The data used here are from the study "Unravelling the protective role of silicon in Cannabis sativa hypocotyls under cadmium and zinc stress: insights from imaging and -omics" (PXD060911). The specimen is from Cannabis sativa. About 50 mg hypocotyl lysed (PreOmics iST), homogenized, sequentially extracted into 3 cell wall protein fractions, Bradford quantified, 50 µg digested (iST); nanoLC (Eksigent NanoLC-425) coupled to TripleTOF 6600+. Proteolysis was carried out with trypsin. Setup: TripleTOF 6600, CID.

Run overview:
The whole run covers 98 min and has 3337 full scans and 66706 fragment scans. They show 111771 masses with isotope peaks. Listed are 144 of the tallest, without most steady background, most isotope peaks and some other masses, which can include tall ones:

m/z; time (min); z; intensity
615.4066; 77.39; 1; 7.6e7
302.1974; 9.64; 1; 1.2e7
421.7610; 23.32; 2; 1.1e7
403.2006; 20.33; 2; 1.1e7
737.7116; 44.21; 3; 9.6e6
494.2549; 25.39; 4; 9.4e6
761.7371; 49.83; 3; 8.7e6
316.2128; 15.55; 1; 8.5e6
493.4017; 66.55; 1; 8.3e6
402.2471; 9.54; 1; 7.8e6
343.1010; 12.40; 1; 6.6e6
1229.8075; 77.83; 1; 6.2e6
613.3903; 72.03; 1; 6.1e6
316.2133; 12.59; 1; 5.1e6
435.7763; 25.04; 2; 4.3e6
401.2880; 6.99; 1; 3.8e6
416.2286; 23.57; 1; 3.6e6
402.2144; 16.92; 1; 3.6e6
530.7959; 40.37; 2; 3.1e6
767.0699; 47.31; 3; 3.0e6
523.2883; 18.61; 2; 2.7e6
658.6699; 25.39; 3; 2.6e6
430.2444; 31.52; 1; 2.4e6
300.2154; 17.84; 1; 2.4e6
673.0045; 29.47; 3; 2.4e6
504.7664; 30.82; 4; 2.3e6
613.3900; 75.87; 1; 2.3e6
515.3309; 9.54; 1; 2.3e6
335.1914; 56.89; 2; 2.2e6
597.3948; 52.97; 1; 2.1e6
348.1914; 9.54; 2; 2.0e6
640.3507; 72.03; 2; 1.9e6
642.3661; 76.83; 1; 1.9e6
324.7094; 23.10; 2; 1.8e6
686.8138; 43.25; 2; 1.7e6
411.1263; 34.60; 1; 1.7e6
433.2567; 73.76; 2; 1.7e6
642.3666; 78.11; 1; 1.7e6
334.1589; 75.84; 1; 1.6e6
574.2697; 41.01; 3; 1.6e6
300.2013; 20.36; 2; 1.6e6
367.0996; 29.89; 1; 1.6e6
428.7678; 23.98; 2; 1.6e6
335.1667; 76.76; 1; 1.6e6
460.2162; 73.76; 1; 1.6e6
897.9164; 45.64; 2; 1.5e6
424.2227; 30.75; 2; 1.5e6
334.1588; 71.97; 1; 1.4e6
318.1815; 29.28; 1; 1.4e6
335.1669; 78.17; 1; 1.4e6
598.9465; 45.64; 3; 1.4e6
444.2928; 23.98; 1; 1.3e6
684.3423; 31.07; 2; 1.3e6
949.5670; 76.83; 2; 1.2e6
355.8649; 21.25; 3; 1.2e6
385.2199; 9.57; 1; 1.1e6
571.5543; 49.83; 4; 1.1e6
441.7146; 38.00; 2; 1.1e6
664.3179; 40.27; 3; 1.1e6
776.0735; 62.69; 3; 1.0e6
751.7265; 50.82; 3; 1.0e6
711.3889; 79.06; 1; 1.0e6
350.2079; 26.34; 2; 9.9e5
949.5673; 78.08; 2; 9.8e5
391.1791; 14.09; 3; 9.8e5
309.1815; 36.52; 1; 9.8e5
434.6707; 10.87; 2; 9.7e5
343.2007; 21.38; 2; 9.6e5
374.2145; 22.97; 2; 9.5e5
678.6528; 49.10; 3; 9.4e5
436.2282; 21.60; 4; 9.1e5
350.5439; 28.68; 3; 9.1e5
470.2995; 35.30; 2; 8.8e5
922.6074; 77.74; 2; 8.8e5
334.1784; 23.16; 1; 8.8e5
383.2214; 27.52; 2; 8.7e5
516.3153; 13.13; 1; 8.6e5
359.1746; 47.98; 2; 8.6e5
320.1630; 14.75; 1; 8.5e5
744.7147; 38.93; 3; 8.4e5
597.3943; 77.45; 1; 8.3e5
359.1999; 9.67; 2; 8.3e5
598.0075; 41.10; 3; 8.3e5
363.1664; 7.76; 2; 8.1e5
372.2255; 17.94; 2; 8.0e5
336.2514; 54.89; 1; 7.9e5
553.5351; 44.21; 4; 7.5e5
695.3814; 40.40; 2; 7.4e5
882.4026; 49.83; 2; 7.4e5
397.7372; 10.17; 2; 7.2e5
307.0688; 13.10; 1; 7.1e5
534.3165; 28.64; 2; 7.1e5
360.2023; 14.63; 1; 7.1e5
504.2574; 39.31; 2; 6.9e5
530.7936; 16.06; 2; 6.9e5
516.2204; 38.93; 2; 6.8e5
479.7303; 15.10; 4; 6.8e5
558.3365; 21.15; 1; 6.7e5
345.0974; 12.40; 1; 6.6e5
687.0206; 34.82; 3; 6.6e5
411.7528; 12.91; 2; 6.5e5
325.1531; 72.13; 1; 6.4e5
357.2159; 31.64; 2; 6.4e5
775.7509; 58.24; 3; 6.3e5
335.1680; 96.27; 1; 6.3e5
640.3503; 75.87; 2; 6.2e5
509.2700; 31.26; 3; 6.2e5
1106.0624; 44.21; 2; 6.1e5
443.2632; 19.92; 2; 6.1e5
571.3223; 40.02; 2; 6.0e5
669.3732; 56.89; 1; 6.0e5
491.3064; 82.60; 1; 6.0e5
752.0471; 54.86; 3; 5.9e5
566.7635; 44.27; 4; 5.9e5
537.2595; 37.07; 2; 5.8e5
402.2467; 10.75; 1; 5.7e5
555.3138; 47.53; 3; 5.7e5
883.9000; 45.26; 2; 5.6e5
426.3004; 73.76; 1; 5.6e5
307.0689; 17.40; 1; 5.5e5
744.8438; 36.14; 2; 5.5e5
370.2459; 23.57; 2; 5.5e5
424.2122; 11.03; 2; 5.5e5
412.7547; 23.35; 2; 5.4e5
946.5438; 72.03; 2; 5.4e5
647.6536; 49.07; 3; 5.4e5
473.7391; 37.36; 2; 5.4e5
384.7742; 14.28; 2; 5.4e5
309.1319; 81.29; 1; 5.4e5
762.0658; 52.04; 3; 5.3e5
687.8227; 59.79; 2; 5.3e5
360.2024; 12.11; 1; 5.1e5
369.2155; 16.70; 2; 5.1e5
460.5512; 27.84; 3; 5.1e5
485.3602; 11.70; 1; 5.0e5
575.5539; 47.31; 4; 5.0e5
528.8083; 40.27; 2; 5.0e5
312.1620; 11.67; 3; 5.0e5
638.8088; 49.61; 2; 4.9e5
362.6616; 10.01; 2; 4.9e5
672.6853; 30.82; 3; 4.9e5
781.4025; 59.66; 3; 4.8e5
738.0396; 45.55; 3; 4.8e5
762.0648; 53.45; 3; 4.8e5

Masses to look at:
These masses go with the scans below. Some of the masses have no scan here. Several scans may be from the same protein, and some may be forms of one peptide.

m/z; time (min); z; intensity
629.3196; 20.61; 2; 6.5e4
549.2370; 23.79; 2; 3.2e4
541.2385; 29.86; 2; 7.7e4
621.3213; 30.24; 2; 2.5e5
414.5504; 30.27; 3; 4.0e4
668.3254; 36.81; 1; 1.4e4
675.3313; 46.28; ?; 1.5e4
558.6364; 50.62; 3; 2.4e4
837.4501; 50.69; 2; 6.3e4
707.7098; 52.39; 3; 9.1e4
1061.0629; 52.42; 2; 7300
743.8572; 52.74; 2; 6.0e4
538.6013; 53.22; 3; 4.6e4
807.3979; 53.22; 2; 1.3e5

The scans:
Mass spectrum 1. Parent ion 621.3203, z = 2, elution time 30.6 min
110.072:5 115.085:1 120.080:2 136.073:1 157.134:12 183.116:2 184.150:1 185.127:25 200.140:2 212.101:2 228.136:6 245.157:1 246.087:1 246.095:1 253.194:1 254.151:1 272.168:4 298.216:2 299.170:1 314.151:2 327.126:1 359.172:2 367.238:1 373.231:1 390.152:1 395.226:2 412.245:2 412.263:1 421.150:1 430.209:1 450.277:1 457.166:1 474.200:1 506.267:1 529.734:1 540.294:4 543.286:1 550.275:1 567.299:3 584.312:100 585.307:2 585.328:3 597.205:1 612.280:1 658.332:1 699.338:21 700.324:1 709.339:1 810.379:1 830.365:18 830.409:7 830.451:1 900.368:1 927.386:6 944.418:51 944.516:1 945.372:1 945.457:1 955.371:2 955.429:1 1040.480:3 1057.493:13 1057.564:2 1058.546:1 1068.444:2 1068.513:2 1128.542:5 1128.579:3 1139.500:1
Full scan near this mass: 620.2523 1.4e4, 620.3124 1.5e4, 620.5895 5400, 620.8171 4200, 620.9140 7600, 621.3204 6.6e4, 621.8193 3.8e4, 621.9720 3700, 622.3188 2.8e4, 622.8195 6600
First choice: IAINMDPNTPR (99%)
Fragment matches:
  272.168 y2
  584.312 y5
  699.338 y6
  830.365 y7
  944.418 y8
  1057.493 y9
  1128.542 y10
  185.127 b2
  298.216 b3
  412.263 b4
  543.286 b5
  658.332 b6
  567.299 y5-NH3
  927.386 y8-NH3
  1040.480 y9-NH3
  395.226 b4-NH3
  157.134 a2
  212.101 PN internal
  246.087 NM internal
  299.170 AIN internal
  327.126 DPN internal
  359.172 INM internal
  430.209 AINM internal
  474.200 INMD internal

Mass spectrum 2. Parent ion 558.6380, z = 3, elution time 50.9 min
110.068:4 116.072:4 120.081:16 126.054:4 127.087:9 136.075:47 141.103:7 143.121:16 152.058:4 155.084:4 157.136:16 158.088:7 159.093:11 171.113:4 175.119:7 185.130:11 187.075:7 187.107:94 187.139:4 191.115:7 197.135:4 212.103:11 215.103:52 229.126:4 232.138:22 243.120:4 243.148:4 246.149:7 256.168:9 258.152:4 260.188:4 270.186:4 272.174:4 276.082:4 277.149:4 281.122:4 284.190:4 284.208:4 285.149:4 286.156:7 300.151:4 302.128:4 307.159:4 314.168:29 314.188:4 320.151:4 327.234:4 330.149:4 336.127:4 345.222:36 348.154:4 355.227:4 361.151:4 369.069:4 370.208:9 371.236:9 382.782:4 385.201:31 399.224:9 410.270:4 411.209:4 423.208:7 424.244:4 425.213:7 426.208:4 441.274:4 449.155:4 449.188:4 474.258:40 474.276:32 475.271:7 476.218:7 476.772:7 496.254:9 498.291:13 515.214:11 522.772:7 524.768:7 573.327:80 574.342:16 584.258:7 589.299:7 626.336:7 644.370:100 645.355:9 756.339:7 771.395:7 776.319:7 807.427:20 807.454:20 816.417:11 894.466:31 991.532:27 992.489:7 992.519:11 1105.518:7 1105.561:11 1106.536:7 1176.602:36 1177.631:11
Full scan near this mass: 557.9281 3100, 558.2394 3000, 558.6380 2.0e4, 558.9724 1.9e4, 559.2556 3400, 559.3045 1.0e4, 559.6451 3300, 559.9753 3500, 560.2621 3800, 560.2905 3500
First choice: DVVALAGGPSYAVELGR (99%)
Fragment matches:
  175.119 y1
  232.138 y2
  345.222 y3
  474.276 y4
  573.327 y5
  644.370 y6
  807.427 y7
  894.466 y8
  991.532 y9
  496.254 y9^2
  524.768 y10^2
  1105.561 y11
  1176.602 y12
  645.355 y13^2
  215.103 b2
  314.168 b3
  385.201 b4
  498.291 b5
  229.126 y4-NH3^2
  187.107 a2
  171.113 VA internal
  185.130 AL internal
  212.103 GGP internal
  348.154 PSY internal
  399.224 VELG internal
  136.075 immonium Y

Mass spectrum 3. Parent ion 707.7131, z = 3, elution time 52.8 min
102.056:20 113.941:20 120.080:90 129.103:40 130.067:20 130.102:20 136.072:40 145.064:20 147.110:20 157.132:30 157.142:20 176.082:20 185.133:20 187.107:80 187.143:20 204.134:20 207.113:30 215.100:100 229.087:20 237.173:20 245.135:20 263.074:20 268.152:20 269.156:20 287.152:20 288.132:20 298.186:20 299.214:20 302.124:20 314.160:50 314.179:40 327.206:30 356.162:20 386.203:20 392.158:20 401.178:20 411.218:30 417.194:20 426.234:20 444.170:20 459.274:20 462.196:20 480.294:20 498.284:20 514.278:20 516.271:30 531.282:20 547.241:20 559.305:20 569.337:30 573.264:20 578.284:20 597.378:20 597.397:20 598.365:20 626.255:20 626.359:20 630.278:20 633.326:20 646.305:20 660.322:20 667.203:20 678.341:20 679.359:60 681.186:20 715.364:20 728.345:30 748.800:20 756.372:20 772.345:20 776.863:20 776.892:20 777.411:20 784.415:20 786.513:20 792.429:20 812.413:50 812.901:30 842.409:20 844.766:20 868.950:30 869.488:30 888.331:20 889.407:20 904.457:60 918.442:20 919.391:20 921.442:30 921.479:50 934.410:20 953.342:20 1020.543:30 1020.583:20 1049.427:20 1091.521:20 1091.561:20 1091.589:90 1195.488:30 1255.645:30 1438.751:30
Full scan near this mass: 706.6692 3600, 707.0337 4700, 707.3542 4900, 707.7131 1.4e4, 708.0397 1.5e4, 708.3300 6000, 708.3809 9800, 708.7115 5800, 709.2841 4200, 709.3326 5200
Against scan 2, the neutral mass is about 447.23 Da heavier. Shared peaks include scan 2's b2 and b5. Shifted by that mass: that scan's y2 to 679.359 (y6 here), y3 to 792.429 (y7 here), y5 to 1020.543 (y9 here), y6 to 1091.589 (y10 here), y9 to 1438.751 (y13 here).
First choice: DVVALAGGPSYAVELGRFDGK (99%)
Fragment matches:
  147.110 y1
  204.134 y2
  679.359 y6
  792.429 y7
  921.479 y8
  1020.543 y9
  1091.589 y10
  1438.751 y13
  776.892 y15^2
  812.413 y16^2
  868.950 y17^2
  904.457 y18^2
  215.100 b2
  498.284 b5
  569.337 b6
  626.359 b7
  129.103 y1-H2O
  187.107 a2
  102.056 immonium E
  120.080 immonium F

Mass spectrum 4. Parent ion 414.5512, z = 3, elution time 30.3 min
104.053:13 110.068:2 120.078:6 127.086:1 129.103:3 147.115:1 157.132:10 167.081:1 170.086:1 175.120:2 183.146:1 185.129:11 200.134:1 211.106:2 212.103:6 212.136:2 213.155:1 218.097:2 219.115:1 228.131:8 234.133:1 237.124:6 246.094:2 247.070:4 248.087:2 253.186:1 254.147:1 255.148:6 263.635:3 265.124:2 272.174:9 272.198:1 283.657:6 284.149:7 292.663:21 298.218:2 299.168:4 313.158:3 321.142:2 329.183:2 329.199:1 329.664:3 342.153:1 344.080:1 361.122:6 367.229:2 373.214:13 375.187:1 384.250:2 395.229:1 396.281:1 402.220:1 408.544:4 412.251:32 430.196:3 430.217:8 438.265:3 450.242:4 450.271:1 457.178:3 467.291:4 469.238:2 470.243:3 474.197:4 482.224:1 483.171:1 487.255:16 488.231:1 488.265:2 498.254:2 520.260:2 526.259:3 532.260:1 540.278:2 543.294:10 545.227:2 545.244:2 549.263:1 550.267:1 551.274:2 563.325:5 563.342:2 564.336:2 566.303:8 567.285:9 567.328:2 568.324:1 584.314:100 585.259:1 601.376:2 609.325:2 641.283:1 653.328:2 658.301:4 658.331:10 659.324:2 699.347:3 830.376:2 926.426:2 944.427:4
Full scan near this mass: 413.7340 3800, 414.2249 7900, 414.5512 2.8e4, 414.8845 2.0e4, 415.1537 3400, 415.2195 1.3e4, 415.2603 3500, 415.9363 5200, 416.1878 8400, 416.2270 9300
Same neutral mass as scan 1, at another charge and at about the same time. The peaks in common include scan 1's b3, b5, b6, y2, y5, y6, y7 and y8.
First choice: IAINMDPNTPR (99%)
Fragment matches:
  175.120 y1
  272.174 y2
  373.214 y3
  487.255 y4
  584.314 y5
  292.663 y5^2
  699.347 y6
  830.376 y7
  944.427 y8
  185.129 b2
  298.218 b3
  412.251 b4
  543.294 b5
  658.331 b6
  255.148 y2-NH3
  470.243 y4-NH3
  566.303 y5-H2O
  567.285 y5-NH3
  283.657 y5-H2O^2
  284.149 y5-NH3^2
  926.426 y8-H2O
  520.260 y9-H2O^2
  395.229 b4-NH3
  526.259 b5-NH3
  157.132 a2
  408.544 precursor-H2O^3
  212.103 PN internal
  430.217 AINM internal
  104.053 immonium M

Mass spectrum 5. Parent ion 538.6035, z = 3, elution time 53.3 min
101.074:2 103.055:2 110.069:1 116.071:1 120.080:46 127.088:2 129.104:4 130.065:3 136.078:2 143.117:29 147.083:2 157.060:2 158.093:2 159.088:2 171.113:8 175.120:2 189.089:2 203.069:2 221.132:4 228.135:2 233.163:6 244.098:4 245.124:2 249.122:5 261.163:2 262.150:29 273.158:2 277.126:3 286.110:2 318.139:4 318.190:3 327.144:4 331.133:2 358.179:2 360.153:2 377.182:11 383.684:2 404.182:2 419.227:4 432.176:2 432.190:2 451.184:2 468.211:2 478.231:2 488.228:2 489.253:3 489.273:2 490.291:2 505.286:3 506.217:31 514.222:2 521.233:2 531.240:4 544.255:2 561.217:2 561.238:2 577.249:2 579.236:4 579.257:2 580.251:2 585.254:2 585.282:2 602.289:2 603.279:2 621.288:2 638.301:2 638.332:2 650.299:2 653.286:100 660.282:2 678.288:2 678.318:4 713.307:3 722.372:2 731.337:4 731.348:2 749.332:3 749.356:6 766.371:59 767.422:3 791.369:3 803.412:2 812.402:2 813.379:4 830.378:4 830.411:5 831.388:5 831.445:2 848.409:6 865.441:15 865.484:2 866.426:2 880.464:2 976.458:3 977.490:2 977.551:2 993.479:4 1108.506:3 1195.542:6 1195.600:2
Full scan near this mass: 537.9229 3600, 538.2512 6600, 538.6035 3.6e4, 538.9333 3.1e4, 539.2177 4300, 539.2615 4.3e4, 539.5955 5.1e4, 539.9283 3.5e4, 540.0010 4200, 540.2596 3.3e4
First choice: GLFTSDQVLFEDSR (99%)
Fragment matches:
  175.120 y1
  262.150 y2
  377.182 y3
  189.089 y3^2
  506.217 y4
  653.286 y5
  327.144 y5^2
  766.371 y6
  383.684 y6^2
  865.441 y7
  993.479 y8
  1108.506 y9
  1195.542 y10
  171.113 b2
  419.227 b4
  621.288 b6
  749.356 b7
  848.409 b8
  158.093 y1-NH3
  245.124 y2-NH3
  360.153 y3-NH3
  318.139 y5-H2O^2
  976.458 y8-NH3
  603.279 b6-H2O
  731.337 b7-H2O
  830.411 b8-H2O
  831.388 b8-NH3
  143.117 a2
  228.135 QV internal
  249.122 FT internal
  120.080 immonium F

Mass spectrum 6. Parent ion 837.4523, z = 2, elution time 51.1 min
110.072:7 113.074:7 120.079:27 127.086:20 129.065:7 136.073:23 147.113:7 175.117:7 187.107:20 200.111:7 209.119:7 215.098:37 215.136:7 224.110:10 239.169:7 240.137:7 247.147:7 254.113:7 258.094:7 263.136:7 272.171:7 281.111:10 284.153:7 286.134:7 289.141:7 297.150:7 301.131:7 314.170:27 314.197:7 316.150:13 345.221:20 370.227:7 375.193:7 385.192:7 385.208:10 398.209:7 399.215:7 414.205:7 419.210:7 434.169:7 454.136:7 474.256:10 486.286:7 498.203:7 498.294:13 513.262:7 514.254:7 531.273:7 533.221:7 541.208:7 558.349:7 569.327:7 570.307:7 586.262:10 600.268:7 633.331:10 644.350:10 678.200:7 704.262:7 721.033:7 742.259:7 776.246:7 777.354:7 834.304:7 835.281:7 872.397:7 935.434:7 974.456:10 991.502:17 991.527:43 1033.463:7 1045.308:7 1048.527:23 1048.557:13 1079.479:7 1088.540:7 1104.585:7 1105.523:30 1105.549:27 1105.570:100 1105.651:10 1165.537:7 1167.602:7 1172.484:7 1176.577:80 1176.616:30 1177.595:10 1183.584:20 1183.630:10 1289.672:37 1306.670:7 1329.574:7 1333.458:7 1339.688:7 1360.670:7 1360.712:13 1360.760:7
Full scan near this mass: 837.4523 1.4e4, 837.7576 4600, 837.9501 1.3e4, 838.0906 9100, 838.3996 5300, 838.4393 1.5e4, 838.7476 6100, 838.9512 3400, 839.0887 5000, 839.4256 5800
Same neutral mass as scan 2, in a different charge state and at about the same time. The peaks in common include that scan's b3, b4, b5, y1, y3, y9, y11 and y12.
First choice: DVVALAGGPSYAVELGR (99%)
Fragment matches:
  175.117 y1
  345.221 y3
  991.527 y9
  1048.557 y10
  1105.570 y11
  1176.616 y12
  1289.672 y13
  1360.712 y14
  314.170 b3
  385.208 b4
  498.294 b5
  569.327 b6
  1088.540 y11-NH3
  187.107 a2
  136.073 immonium Y

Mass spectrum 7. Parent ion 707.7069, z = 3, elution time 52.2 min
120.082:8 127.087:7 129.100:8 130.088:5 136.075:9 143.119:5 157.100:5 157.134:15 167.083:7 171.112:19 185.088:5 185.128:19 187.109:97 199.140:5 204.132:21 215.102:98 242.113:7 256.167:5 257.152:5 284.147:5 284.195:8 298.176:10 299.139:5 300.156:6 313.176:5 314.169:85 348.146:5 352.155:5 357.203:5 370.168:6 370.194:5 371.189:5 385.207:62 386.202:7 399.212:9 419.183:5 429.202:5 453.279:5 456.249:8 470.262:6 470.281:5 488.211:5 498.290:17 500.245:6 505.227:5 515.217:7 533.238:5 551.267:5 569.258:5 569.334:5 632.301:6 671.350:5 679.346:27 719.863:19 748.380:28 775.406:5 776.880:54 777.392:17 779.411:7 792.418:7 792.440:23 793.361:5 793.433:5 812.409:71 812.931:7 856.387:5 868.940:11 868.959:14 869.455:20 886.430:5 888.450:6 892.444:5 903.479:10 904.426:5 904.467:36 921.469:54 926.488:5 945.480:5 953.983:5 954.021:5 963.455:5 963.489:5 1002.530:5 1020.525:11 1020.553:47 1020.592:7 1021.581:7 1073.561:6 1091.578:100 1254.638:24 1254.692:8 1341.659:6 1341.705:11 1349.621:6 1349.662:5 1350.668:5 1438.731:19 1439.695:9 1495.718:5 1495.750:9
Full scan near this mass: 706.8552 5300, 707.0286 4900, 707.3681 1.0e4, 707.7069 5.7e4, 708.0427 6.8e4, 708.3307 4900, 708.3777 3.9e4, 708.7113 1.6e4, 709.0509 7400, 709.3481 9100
Same precursor as scan 3. Recurring here: that scan's y8, y9, y10, y13, y15^2, y16^2, y17^2 and y18^2.
First choice: DVVALAGGPSYAVELGRFDGK (99%)
Fragment matches:
  204.132 y2
  679.346 y6
  792.440 y7
  921.469 y8
  1020.553 y9
  1091.578 y10
  1254.638 y11
  1341.659 y12
  671.350 y12^2
  1438.731 y13
  719.863 y13^2
  1495.750 y14
  748.380 y14^2
  776.880 y15^2
  812.409 y16^2
  868.959 y17^2
  904.467 y18^2
  954.021 y19^2
  215.102 b2
  314.169 b3
  385.207 b4
  498.290 b5
  569.334 b6
  130.088 y1-NH3
  775.406 y7-NH3
  903.479 y8-H2O
  1002.530 y9-H2O
  1073.561 y10-H2O
  945.480 y19-NH3^2
  187.109 a2
  143.119 VA-CO internal
  157.134 AL-CO internal
  171.112 VA internal
  185.128 AL internal
  242.113 GPS internal
  256.167 ALA internal
  284.195 VAL internal
  300.156 AVE internal
  120.082 immonium F
  136.075 immonium Y
  869.455 y17^2 isotope

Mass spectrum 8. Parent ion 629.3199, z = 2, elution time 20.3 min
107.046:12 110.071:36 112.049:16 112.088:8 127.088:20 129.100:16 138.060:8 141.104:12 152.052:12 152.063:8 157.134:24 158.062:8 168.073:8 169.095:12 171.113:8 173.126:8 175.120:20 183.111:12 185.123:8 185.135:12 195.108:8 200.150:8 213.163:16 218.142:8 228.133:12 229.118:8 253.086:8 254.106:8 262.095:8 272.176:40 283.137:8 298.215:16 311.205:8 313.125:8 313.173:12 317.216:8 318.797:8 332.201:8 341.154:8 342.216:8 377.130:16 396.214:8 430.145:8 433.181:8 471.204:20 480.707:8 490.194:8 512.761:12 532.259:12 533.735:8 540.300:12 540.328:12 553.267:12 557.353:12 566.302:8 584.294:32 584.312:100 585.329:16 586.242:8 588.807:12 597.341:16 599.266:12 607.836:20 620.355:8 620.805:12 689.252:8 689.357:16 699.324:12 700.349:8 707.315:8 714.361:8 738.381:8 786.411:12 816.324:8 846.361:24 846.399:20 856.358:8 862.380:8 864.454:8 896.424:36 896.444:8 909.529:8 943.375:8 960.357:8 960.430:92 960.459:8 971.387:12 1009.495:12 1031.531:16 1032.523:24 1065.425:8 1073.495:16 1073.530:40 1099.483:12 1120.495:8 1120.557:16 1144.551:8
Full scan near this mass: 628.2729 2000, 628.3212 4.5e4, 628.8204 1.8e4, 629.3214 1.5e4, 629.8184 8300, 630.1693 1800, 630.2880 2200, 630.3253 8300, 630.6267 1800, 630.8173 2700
Relative to scan 4, this peptide measures about 15.99 Da heavier. The peaks in common include that scan's b3, y1, y2 and y5. Shifted by that mass: that scan's y7 to 846.361, y8 to 960.430.
First choice: IAINM[+15.9949]DPNTPR (99%)
Fragment matches:
  175.120 y1
  272.176 y2
  584.312 y5
  846.361 y7
  960.430 y8
  480.707 y8^2
  1073.495 y9
  1144.551 y10
  298.215 b3
  566.302 y5-H2O
  896.424 y8-CH4SO
  157.134 a2
  620.805 precursor-NH3^2
  112.088 immonium R-NH3

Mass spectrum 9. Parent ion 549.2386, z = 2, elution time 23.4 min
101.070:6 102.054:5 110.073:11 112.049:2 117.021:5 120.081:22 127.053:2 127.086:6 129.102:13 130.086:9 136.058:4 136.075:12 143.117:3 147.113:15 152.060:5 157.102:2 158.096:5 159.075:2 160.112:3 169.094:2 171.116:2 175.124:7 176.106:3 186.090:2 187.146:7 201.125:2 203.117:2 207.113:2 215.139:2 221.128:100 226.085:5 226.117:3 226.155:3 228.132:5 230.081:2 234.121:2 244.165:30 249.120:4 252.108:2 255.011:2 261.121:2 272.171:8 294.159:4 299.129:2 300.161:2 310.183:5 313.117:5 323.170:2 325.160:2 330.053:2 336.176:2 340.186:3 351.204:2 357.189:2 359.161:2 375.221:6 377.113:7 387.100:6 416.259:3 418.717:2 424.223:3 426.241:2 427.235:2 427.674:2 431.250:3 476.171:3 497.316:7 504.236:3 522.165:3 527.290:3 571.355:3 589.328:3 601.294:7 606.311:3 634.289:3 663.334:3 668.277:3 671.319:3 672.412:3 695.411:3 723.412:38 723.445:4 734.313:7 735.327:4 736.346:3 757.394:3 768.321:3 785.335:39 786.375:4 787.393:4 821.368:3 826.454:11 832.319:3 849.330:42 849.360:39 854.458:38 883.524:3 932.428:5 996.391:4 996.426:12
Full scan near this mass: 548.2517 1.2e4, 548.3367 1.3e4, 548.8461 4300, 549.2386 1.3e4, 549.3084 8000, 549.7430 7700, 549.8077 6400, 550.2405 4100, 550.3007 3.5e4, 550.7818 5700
First choice: TFDNM[+15.9949]YYK (95%)
Fragment matches:
  147.113 y1
  734.313 y5
  849.330 y6
  996.426 y7
  249.120 b2
  129.102 y1-H2O
  130.086 y1-NH3
  832.319 y6-NH3
  221.128 a2
  377.113 DNM[+15.9949] internal
  120.081 immonium F
  136.075 immonium Y

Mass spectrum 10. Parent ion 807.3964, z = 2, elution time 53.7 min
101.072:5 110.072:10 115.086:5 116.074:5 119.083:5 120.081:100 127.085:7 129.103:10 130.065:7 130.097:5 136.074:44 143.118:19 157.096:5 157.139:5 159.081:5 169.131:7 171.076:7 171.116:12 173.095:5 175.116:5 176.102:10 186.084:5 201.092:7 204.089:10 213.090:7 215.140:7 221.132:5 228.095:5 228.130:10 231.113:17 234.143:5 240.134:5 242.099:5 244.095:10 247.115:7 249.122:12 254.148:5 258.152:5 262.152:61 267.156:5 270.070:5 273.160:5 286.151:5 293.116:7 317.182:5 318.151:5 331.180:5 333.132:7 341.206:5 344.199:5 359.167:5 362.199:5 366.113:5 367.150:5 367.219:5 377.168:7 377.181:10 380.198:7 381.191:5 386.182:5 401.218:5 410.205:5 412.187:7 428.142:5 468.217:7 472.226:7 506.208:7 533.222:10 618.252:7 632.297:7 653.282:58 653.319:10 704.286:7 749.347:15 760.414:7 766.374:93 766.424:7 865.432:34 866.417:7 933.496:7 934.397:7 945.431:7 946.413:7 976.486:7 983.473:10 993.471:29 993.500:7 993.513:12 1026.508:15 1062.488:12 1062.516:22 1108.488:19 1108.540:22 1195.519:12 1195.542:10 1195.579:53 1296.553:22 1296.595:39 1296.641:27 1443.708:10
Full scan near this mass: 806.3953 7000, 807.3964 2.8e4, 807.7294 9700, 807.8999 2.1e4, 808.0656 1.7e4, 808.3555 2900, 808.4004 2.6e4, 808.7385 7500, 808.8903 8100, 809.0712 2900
Same neutral mass as scan 5, in a different charge state and at about the same time. Shared peaks include scan 5's y1, y2, y3, y5, y6, y7, y8 and y10.
First choice: GLFTSDQVLFEDSR (99%)
Fragment matches:
  175.116 y1
  262.152 y2
  377.181 y3
  653.282 y5
  766.374 y6
  865.432 y7
  993.500 y8
  1108.540 y9
  1195.542 y10
  1296.595 y11
  749.347 b7
  359.167 y3-H2O
  976.486 y8-NH3
  401.218 b4-H2O
  143.118 a2
  101.072 immonium Q
  120.081 immonium F

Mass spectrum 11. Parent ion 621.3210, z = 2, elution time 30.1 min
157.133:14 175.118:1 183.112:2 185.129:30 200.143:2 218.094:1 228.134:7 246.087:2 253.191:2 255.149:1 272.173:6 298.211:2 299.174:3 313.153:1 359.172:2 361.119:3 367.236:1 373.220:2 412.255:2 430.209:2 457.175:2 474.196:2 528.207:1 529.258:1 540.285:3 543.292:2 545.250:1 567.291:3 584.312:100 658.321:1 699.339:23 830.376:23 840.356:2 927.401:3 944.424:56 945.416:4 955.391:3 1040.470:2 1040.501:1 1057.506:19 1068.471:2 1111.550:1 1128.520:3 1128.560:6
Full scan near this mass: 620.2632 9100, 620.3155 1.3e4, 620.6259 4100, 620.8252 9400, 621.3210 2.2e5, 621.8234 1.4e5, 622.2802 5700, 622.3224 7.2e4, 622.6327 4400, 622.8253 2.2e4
The same precursor as scan 1. The peaks in common include scan 1's b6, y2, y5, y6, y7, y8, y9 and y10.
First choice: IAINMDPNTPR (99%)
Fragment matches:
  175.118 y1
  272.173 y2
  373.220 y3
  584.312 y5
  699.339 y6
  830.376 y7
  944.424 y8
  1057.506 y9
  529.258 y9^2
  1128.560 y10
  185.129 b2
  298.211 b3
  412.255 b4
  543.292 b5
  658.321 b6
  255.149 y2-NH3
  567.291 y5-NH3
  927.401 y8-NH3
  1040.470 y9-NH3
  157.133 a2
  228.134 IN internal
  359.172 INM internal
  361.119 NMD internal
  430.209 AINM internal

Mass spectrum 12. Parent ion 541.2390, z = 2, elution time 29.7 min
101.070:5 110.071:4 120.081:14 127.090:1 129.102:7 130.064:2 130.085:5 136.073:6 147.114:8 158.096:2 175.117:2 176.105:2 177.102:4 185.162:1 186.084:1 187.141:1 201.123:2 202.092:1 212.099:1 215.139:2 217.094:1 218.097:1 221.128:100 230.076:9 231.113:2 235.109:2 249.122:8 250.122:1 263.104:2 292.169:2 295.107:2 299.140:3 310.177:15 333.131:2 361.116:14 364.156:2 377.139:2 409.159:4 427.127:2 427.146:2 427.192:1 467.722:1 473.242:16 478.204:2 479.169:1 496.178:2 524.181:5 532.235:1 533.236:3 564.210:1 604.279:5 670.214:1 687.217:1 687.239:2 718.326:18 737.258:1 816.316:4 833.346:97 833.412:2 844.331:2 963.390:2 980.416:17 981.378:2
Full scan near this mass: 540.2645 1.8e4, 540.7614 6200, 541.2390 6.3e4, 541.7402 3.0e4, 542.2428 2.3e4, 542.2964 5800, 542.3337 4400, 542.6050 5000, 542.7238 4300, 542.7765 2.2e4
Against scan 9, the neutral mass is about 16.00 Da lighter. Shared peaks include scan 9's b2 and y1. Shifted by that mass: scan 9's y5 to 718.326, y6 to 833.346, y7 to 980.416.
First choice: TFDNMYYK (99%)
Fragment matches:
  147.114 y1
  310.177 y2
  473.242 y3
  604.279 y4
  718.326 y5
  833.346 y6
  980.416 y7
  249.122 b2
  364.156 b3
  129.102 y1-H2O
  130.085 y1-NH3
  816.316 y6-NH3
  963.390 y7-NH3
  231.113 b2-H2O
  221.128 a2
  532.235 precursor-H2O^2
  230.076 DN internal
  235.109 FD-CO internal
  263.104 FD internal
  361.116 DNM internal
  524.181 DNMY internal
  120.081 immonium F
  136.073 immonium Y

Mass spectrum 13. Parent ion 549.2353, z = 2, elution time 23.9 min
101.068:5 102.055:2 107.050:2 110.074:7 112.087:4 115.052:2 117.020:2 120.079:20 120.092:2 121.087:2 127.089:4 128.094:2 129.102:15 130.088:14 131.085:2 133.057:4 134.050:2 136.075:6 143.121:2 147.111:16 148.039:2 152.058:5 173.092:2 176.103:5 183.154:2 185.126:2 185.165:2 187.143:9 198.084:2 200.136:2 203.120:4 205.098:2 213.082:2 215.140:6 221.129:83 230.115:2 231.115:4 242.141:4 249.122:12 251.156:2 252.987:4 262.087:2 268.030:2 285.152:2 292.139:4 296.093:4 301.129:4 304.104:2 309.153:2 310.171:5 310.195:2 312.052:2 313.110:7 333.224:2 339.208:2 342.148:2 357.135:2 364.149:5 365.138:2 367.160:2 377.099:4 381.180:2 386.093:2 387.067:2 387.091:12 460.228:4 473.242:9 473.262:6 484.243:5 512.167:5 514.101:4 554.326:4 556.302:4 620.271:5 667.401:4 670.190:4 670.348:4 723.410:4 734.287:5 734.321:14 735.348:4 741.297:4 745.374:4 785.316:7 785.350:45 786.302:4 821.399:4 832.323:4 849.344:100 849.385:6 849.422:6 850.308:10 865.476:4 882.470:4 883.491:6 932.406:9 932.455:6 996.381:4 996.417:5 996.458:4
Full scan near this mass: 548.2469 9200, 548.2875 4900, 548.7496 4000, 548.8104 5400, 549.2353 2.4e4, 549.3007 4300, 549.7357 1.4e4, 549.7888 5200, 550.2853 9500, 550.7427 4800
The same precursor as scan 9. Shared peaks include scan 9's b2, y1, y5, y6 and y7.
First choice: TFDNM[+15.9949]YYK (99%)
Fragment matches:
  147.111 y1
  310.171 y2
  473.242 y3
  620.271 y4
  734.321 y5
  849.344 y6
  996.417 y7
  249.122 b2
  364.149 b3
  129.102 y1-H2O
  130.088 y1-NH3
  832.323 y6-NH3
  932.406 y7-CH4SO
  231.115 b2-H2O
  221.129 a2
  262.087 NM[+15.9949] internal
  120.079 immonium F
  136.075 immonium Y

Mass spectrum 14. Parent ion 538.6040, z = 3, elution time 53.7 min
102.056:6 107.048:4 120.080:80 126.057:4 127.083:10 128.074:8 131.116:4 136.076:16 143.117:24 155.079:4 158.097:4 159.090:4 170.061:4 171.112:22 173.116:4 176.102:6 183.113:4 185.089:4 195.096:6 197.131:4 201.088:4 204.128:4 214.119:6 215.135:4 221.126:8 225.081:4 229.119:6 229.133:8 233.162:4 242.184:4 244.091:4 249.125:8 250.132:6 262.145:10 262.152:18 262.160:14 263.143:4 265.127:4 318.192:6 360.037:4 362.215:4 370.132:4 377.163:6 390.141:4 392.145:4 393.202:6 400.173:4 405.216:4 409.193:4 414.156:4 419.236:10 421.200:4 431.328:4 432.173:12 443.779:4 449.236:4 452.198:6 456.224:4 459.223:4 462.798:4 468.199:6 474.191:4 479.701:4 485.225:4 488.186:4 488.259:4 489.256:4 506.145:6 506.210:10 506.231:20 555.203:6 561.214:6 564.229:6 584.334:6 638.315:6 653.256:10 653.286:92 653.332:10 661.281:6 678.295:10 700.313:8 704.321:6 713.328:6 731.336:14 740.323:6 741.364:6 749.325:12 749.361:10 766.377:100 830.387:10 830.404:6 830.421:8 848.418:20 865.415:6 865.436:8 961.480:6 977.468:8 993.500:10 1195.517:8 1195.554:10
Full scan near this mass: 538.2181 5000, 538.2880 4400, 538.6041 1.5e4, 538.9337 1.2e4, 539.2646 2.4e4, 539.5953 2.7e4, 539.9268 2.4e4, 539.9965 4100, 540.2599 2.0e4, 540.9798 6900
Same precursor as scan 5 and at about the same time. Shared peaks include scan 5's b7, b8, y2, y5, y6, y7, y8 and y10.
First choice: GLFTSDQVLFEDSR (99%)
Fragment matches:
  262.152 y2
  506.231 y4
  653.286 y5
  766.377 y6
  865.436 y7
  993.500 y8
  1195.554 y10
  171.112 b2
  419.236 b4
  749.361 b7
  848.418 b8
  961.480 b9
  713.328 y12-H2O^2
  488.259 b5-H2O
  731.336 b7-H2O
  830.404 b8-H2O
  143.117 a2
  244.091 DQ internal
  249.125 FT internal
  392.145 FED internal
  432.173 TSDQ internal
  102.056 immonium E
  120.080 immonium F

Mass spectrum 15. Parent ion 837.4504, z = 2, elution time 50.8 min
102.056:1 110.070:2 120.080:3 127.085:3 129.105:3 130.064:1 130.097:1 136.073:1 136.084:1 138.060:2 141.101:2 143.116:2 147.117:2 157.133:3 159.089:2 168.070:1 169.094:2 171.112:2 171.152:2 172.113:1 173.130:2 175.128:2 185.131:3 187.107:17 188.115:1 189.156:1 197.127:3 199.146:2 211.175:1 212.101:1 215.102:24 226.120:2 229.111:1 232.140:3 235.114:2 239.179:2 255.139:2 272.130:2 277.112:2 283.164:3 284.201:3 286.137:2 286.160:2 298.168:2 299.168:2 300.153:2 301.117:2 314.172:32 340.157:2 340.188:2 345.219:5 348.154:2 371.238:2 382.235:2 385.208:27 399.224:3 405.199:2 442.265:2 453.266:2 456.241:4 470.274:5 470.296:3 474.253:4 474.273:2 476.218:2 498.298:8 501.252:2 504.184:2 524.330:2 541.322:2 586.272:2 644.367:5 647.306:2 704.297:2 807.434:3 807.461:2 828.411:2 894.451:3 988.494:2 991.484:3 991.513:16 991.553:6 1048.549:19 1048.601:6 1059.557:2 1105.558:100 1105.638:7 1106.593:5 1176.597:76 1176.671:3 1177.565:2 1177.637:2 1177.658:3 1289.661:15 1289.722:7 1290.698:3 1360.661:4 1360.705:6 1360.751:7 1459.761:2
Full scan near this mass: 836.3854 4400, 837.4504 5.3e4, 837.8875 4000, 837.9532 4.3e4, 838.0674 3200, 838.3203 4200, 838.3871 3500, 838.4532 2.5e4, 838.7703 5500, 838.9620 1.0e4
Same precursor as scan 6 and at about the same time. The peaks in common include scan 6's b5, y3, y9, y10, y11, y12, y13 and y14.
First choice: DVVALAGGPSYAVELGR (99%)
Fragment matches:
  232.140 y2
  345.219 y3
  474.273 y4
  644.367 y6
  807.434 y7
  894.451 y8
  991.513 y9
  1048.549 y10
  1105.558 y11
  1176.597 y12
  1289.661 y13
  1360.705 y14
  215.102 b2
  314.172 b3
  385.208 b4
  498.298 b5
  187.107 a2
  470.296 a5
  171.112 VA internal
  212.101 GGP internal
  299.168 LAGG internal
  300.153 AVE internal
  348.154 PSY internal
  399.224 VELG internal
  647.306 PSYAVE internal
  102.056 immonium E
  136.073 immonium Y

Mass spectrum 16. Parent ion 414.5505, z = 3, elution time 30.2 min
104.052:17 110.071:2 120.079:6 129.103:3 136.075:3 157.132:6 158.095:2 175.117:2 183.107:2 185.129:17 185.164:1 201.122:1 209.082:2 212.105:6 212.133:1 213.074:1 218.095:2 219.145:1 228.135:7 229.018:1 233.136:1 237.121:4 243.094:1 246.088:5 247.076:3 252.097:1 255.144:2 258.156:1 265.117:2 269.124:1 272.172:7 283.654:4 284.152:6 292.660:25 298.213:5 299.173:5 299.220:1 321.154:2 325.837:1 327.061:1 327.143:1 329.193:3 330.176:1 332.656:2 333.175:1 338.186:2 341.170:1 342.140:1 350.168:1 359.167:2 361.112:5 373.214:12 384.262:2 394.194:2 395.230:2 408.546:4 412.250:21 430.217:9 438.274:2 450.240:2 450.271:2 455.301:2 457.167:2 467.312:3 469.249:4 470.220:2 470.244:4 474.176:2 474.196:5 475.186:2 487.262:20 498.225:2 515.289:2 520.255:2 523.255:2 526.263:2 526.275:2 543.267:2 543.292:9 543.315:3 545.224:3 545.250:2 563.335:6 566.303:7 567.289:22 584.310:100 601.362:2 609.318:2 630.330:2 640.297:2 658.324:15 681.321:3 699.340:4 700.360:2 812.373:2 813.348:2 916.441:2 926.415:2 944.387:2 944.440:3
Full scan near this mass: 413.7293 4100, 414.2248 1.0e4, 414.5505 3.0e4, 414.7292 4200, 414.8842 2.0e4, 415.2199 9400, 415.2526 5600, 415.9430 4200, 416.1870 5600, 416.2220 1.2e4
The same precursor as scan 4 and at about the same time. Recurring here: that scan's y1, y2, y3, y4, y5, y5^2, y6 and y8.
First choice: IAINMDPNTPR (99%)
Fragment matches:
  175.117 y1
  272.172 y2
  373.214 y3
  487.262 y4
  584.310 y5
  292.660 y5^2
  699.340 y6
  944.440 y8
  185.129 b2
  298.213 b3
  412.250 b4
  543.292 b5
  658.324 b6
  158.095 y1-NH3
  255.144 y2-NH3
  469.249 y4-H2O
  470.244 y4-NH3
  566.303 y5-H2O
  567.289 y5-NH3
  283.654 y5-H2O^2
  284.152 y5-NH3^2
  681.321 y6-H2O
  341.170 y6-H2O^2
  812.373 y7-H2O
  813.348 y7-NH3
  926.415 y8-H2O
  520.255 y9-H2O^2
  395.230 b4-NH3
  526.275 b5-NH3
  157.132 a2
  384.262 a4
  630.330 a6
  408.546 precursor-H2O^3
  212.105 PN internal
  218.095 NM-CO internal
  228.135 IN internal
  246.088 NM internal
  247.076 MD internal
  299.173 AIN internal
  104.052 immonium M

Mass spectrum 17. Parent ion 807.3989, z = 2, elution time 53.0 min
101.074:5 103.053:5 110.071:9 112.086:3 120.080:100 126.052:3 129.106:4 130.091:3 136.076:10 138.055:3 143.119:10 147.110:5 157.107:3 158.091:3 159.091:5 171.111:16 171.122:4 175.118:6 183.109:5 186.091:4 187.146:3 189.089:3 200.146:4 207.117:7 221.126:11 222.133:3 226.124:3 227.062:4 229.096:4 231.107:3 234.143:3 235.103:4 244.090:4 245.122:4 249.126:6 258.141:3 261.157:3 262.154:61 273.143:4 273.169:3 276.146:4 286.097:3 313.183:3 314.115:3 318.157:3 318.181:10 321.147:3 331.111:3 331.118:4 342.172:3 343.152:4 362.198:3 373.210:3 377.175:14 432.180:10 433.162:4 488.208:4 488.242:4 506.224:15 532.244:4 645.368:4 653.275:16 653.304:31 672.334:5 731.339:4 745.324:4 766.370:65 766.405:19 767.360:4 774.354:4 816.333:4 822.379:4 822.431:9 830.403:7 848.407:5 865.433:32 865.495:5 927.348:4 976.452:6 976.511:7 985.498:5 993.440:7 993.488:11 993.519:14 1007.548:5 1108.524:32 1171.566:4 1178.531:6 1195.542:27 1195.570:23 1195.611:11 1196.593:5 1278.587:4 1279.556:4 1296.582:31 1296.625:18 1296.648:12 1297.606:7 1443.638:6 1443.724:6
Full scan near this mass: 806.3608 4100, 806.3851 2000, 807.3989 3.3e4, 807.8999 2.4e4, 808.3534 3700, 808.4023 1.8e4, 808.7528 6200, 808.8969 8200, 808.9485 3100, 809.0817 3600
Same precursor as scan 10. Shared peaks include scan 10's y1, y2, y3, y6, y7, y8 and y9.
First choice: GLFTSDQVLFEDSR (99%)
Fragment matches:
  175.118 y1
  262.154 y2
  377.175 y3
  506.224 y4
  766.370 y6
  865.433 y7
  993.488 y8
  1108.524 y9
  1195.570 y10
  1296.625 y11
  171.111 b2
  318.181 b3
  848.407 b8
  157.107 y1-H2O
  158.091 y1-NH3
  245.122 y2-NH3
  488.208 y4-H2O
  1178.531 y10-NH3
  1278.587 y11-H2O
  1279.556 y11-NH3
  488.242 b5-H2O
  731.339 b7-H2O
  830.403 b8-H2O
  143.119 a2
  244.090 DQ internal
  261.157 LF internal
  112.086 immonium R-NH3
  120.080 immonium F

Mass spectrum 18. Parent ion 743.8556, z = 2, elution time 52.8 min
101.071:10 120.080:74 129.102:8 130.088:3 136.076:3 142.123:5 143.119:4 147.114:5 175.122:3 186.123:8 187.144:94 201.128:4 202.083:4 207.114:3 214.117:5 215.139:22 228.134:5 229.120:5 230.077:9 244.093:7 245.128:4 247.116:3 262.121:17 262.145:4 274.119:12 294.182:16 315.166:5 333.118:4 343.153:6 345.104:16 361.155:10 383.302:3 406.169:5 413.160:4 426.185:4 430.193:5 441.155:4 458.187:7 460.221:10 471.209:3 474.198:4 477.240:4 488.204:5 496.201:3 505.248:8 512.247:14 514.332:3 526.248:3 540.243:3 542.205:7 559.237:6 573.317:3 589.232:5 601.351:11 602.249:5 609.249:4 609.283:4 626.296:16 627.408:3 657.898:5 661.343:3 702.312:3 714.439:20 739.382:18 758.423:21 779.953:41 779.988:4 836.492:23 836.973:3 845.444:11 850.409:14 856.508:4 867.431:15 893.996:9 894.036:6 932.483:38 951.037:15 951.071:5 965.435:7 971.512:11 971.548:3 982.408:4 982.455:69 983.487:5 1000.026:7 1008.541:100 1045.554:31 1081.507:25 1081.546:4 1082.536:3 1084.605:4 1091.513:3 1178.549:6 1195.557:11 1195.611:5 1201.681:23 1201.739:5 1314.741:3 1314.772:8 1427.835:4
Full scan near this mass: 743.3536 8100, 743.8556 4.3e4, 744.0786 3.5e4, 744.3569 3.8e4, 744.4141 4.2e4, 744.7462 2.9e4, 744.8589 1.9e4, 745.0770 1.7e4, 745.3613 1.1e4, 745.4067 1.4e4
First choice: GSFNVDQLNSMFK (99%)
Fragment matches:
  147.114 y1
  294.182 y2
  512.247 y4
  626.296 y5
  739.382 y6
  867.431 y7
  982.455 y8
  1081.546 y9
  1195.557 y10
  406.169 b4
  505.248 b5
  129.102 y1-H2O
  130.088 y1-NH3
  850.409 y7-NH3
  965.435 y8-NH3
  1178.549 y10-NH3
  274.119 b3-H2O
  602.249 b6-H2O
  315.166 LNS internal
  101.071 immonium Q
  120.080 immonium F

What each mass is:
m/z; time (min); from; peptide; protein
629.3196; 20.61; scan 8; IAINM[+15.9949]DPNTPR; Peroxidase (A0A803PEE8)
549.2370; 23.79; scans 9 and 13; TFDNM[+15.9949]YYK; Peroxidase (A0A803PEE8)
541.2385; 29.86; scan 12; TFDNMYYK; Peroxidase (A0A803PEE8)
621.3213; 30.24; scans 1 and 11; IAINMDPNTPR; Peroxidase (A0A803PEE8)
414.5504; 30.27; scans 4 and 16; IAINMDPNTPR; Peroxidase (A0A803PEE8)
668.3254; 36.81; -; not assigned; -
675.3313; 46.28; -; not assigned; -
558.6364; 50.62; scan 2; DVVALAGGPSYAVELGR; Peroxidase (A0A803PEE8)
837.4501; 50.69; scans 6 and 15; DVVALAGGPSYAVELGR; Peroxidase (A0A803PEE8)
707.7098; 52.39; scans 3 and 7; DVVALAGGPSYAVELGRFDGK; Peroxidase (A0A803PEE8)
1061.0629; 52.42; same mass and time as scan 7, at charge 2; DVVALAGGPSYAVELGRFDGK; Peroxidase (A0A803PEE8)
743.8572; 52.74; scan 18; GSFNVDQLNSMFK; Peroxidase (A0A803PEE8)
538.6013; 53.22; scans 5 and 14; GLFTSDQVLFEDSR; Peroxidase (A0A803PEE8)
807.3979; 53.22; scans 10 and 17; GLFTSDQVLFEDSR; Peroxidase (A0A803PEE8)

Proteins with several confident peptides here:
- Scans 1, 2, 3, 4, 5, 6, 7, 8, 9, 10, 11, 12, 13, 14, 15, 16, 17 and 18: 6 peptides of Peroxidase (A0A803PEE8). These scans cover residues 186-206, 220-232, 291-309 and 316-329 of its 376 residues.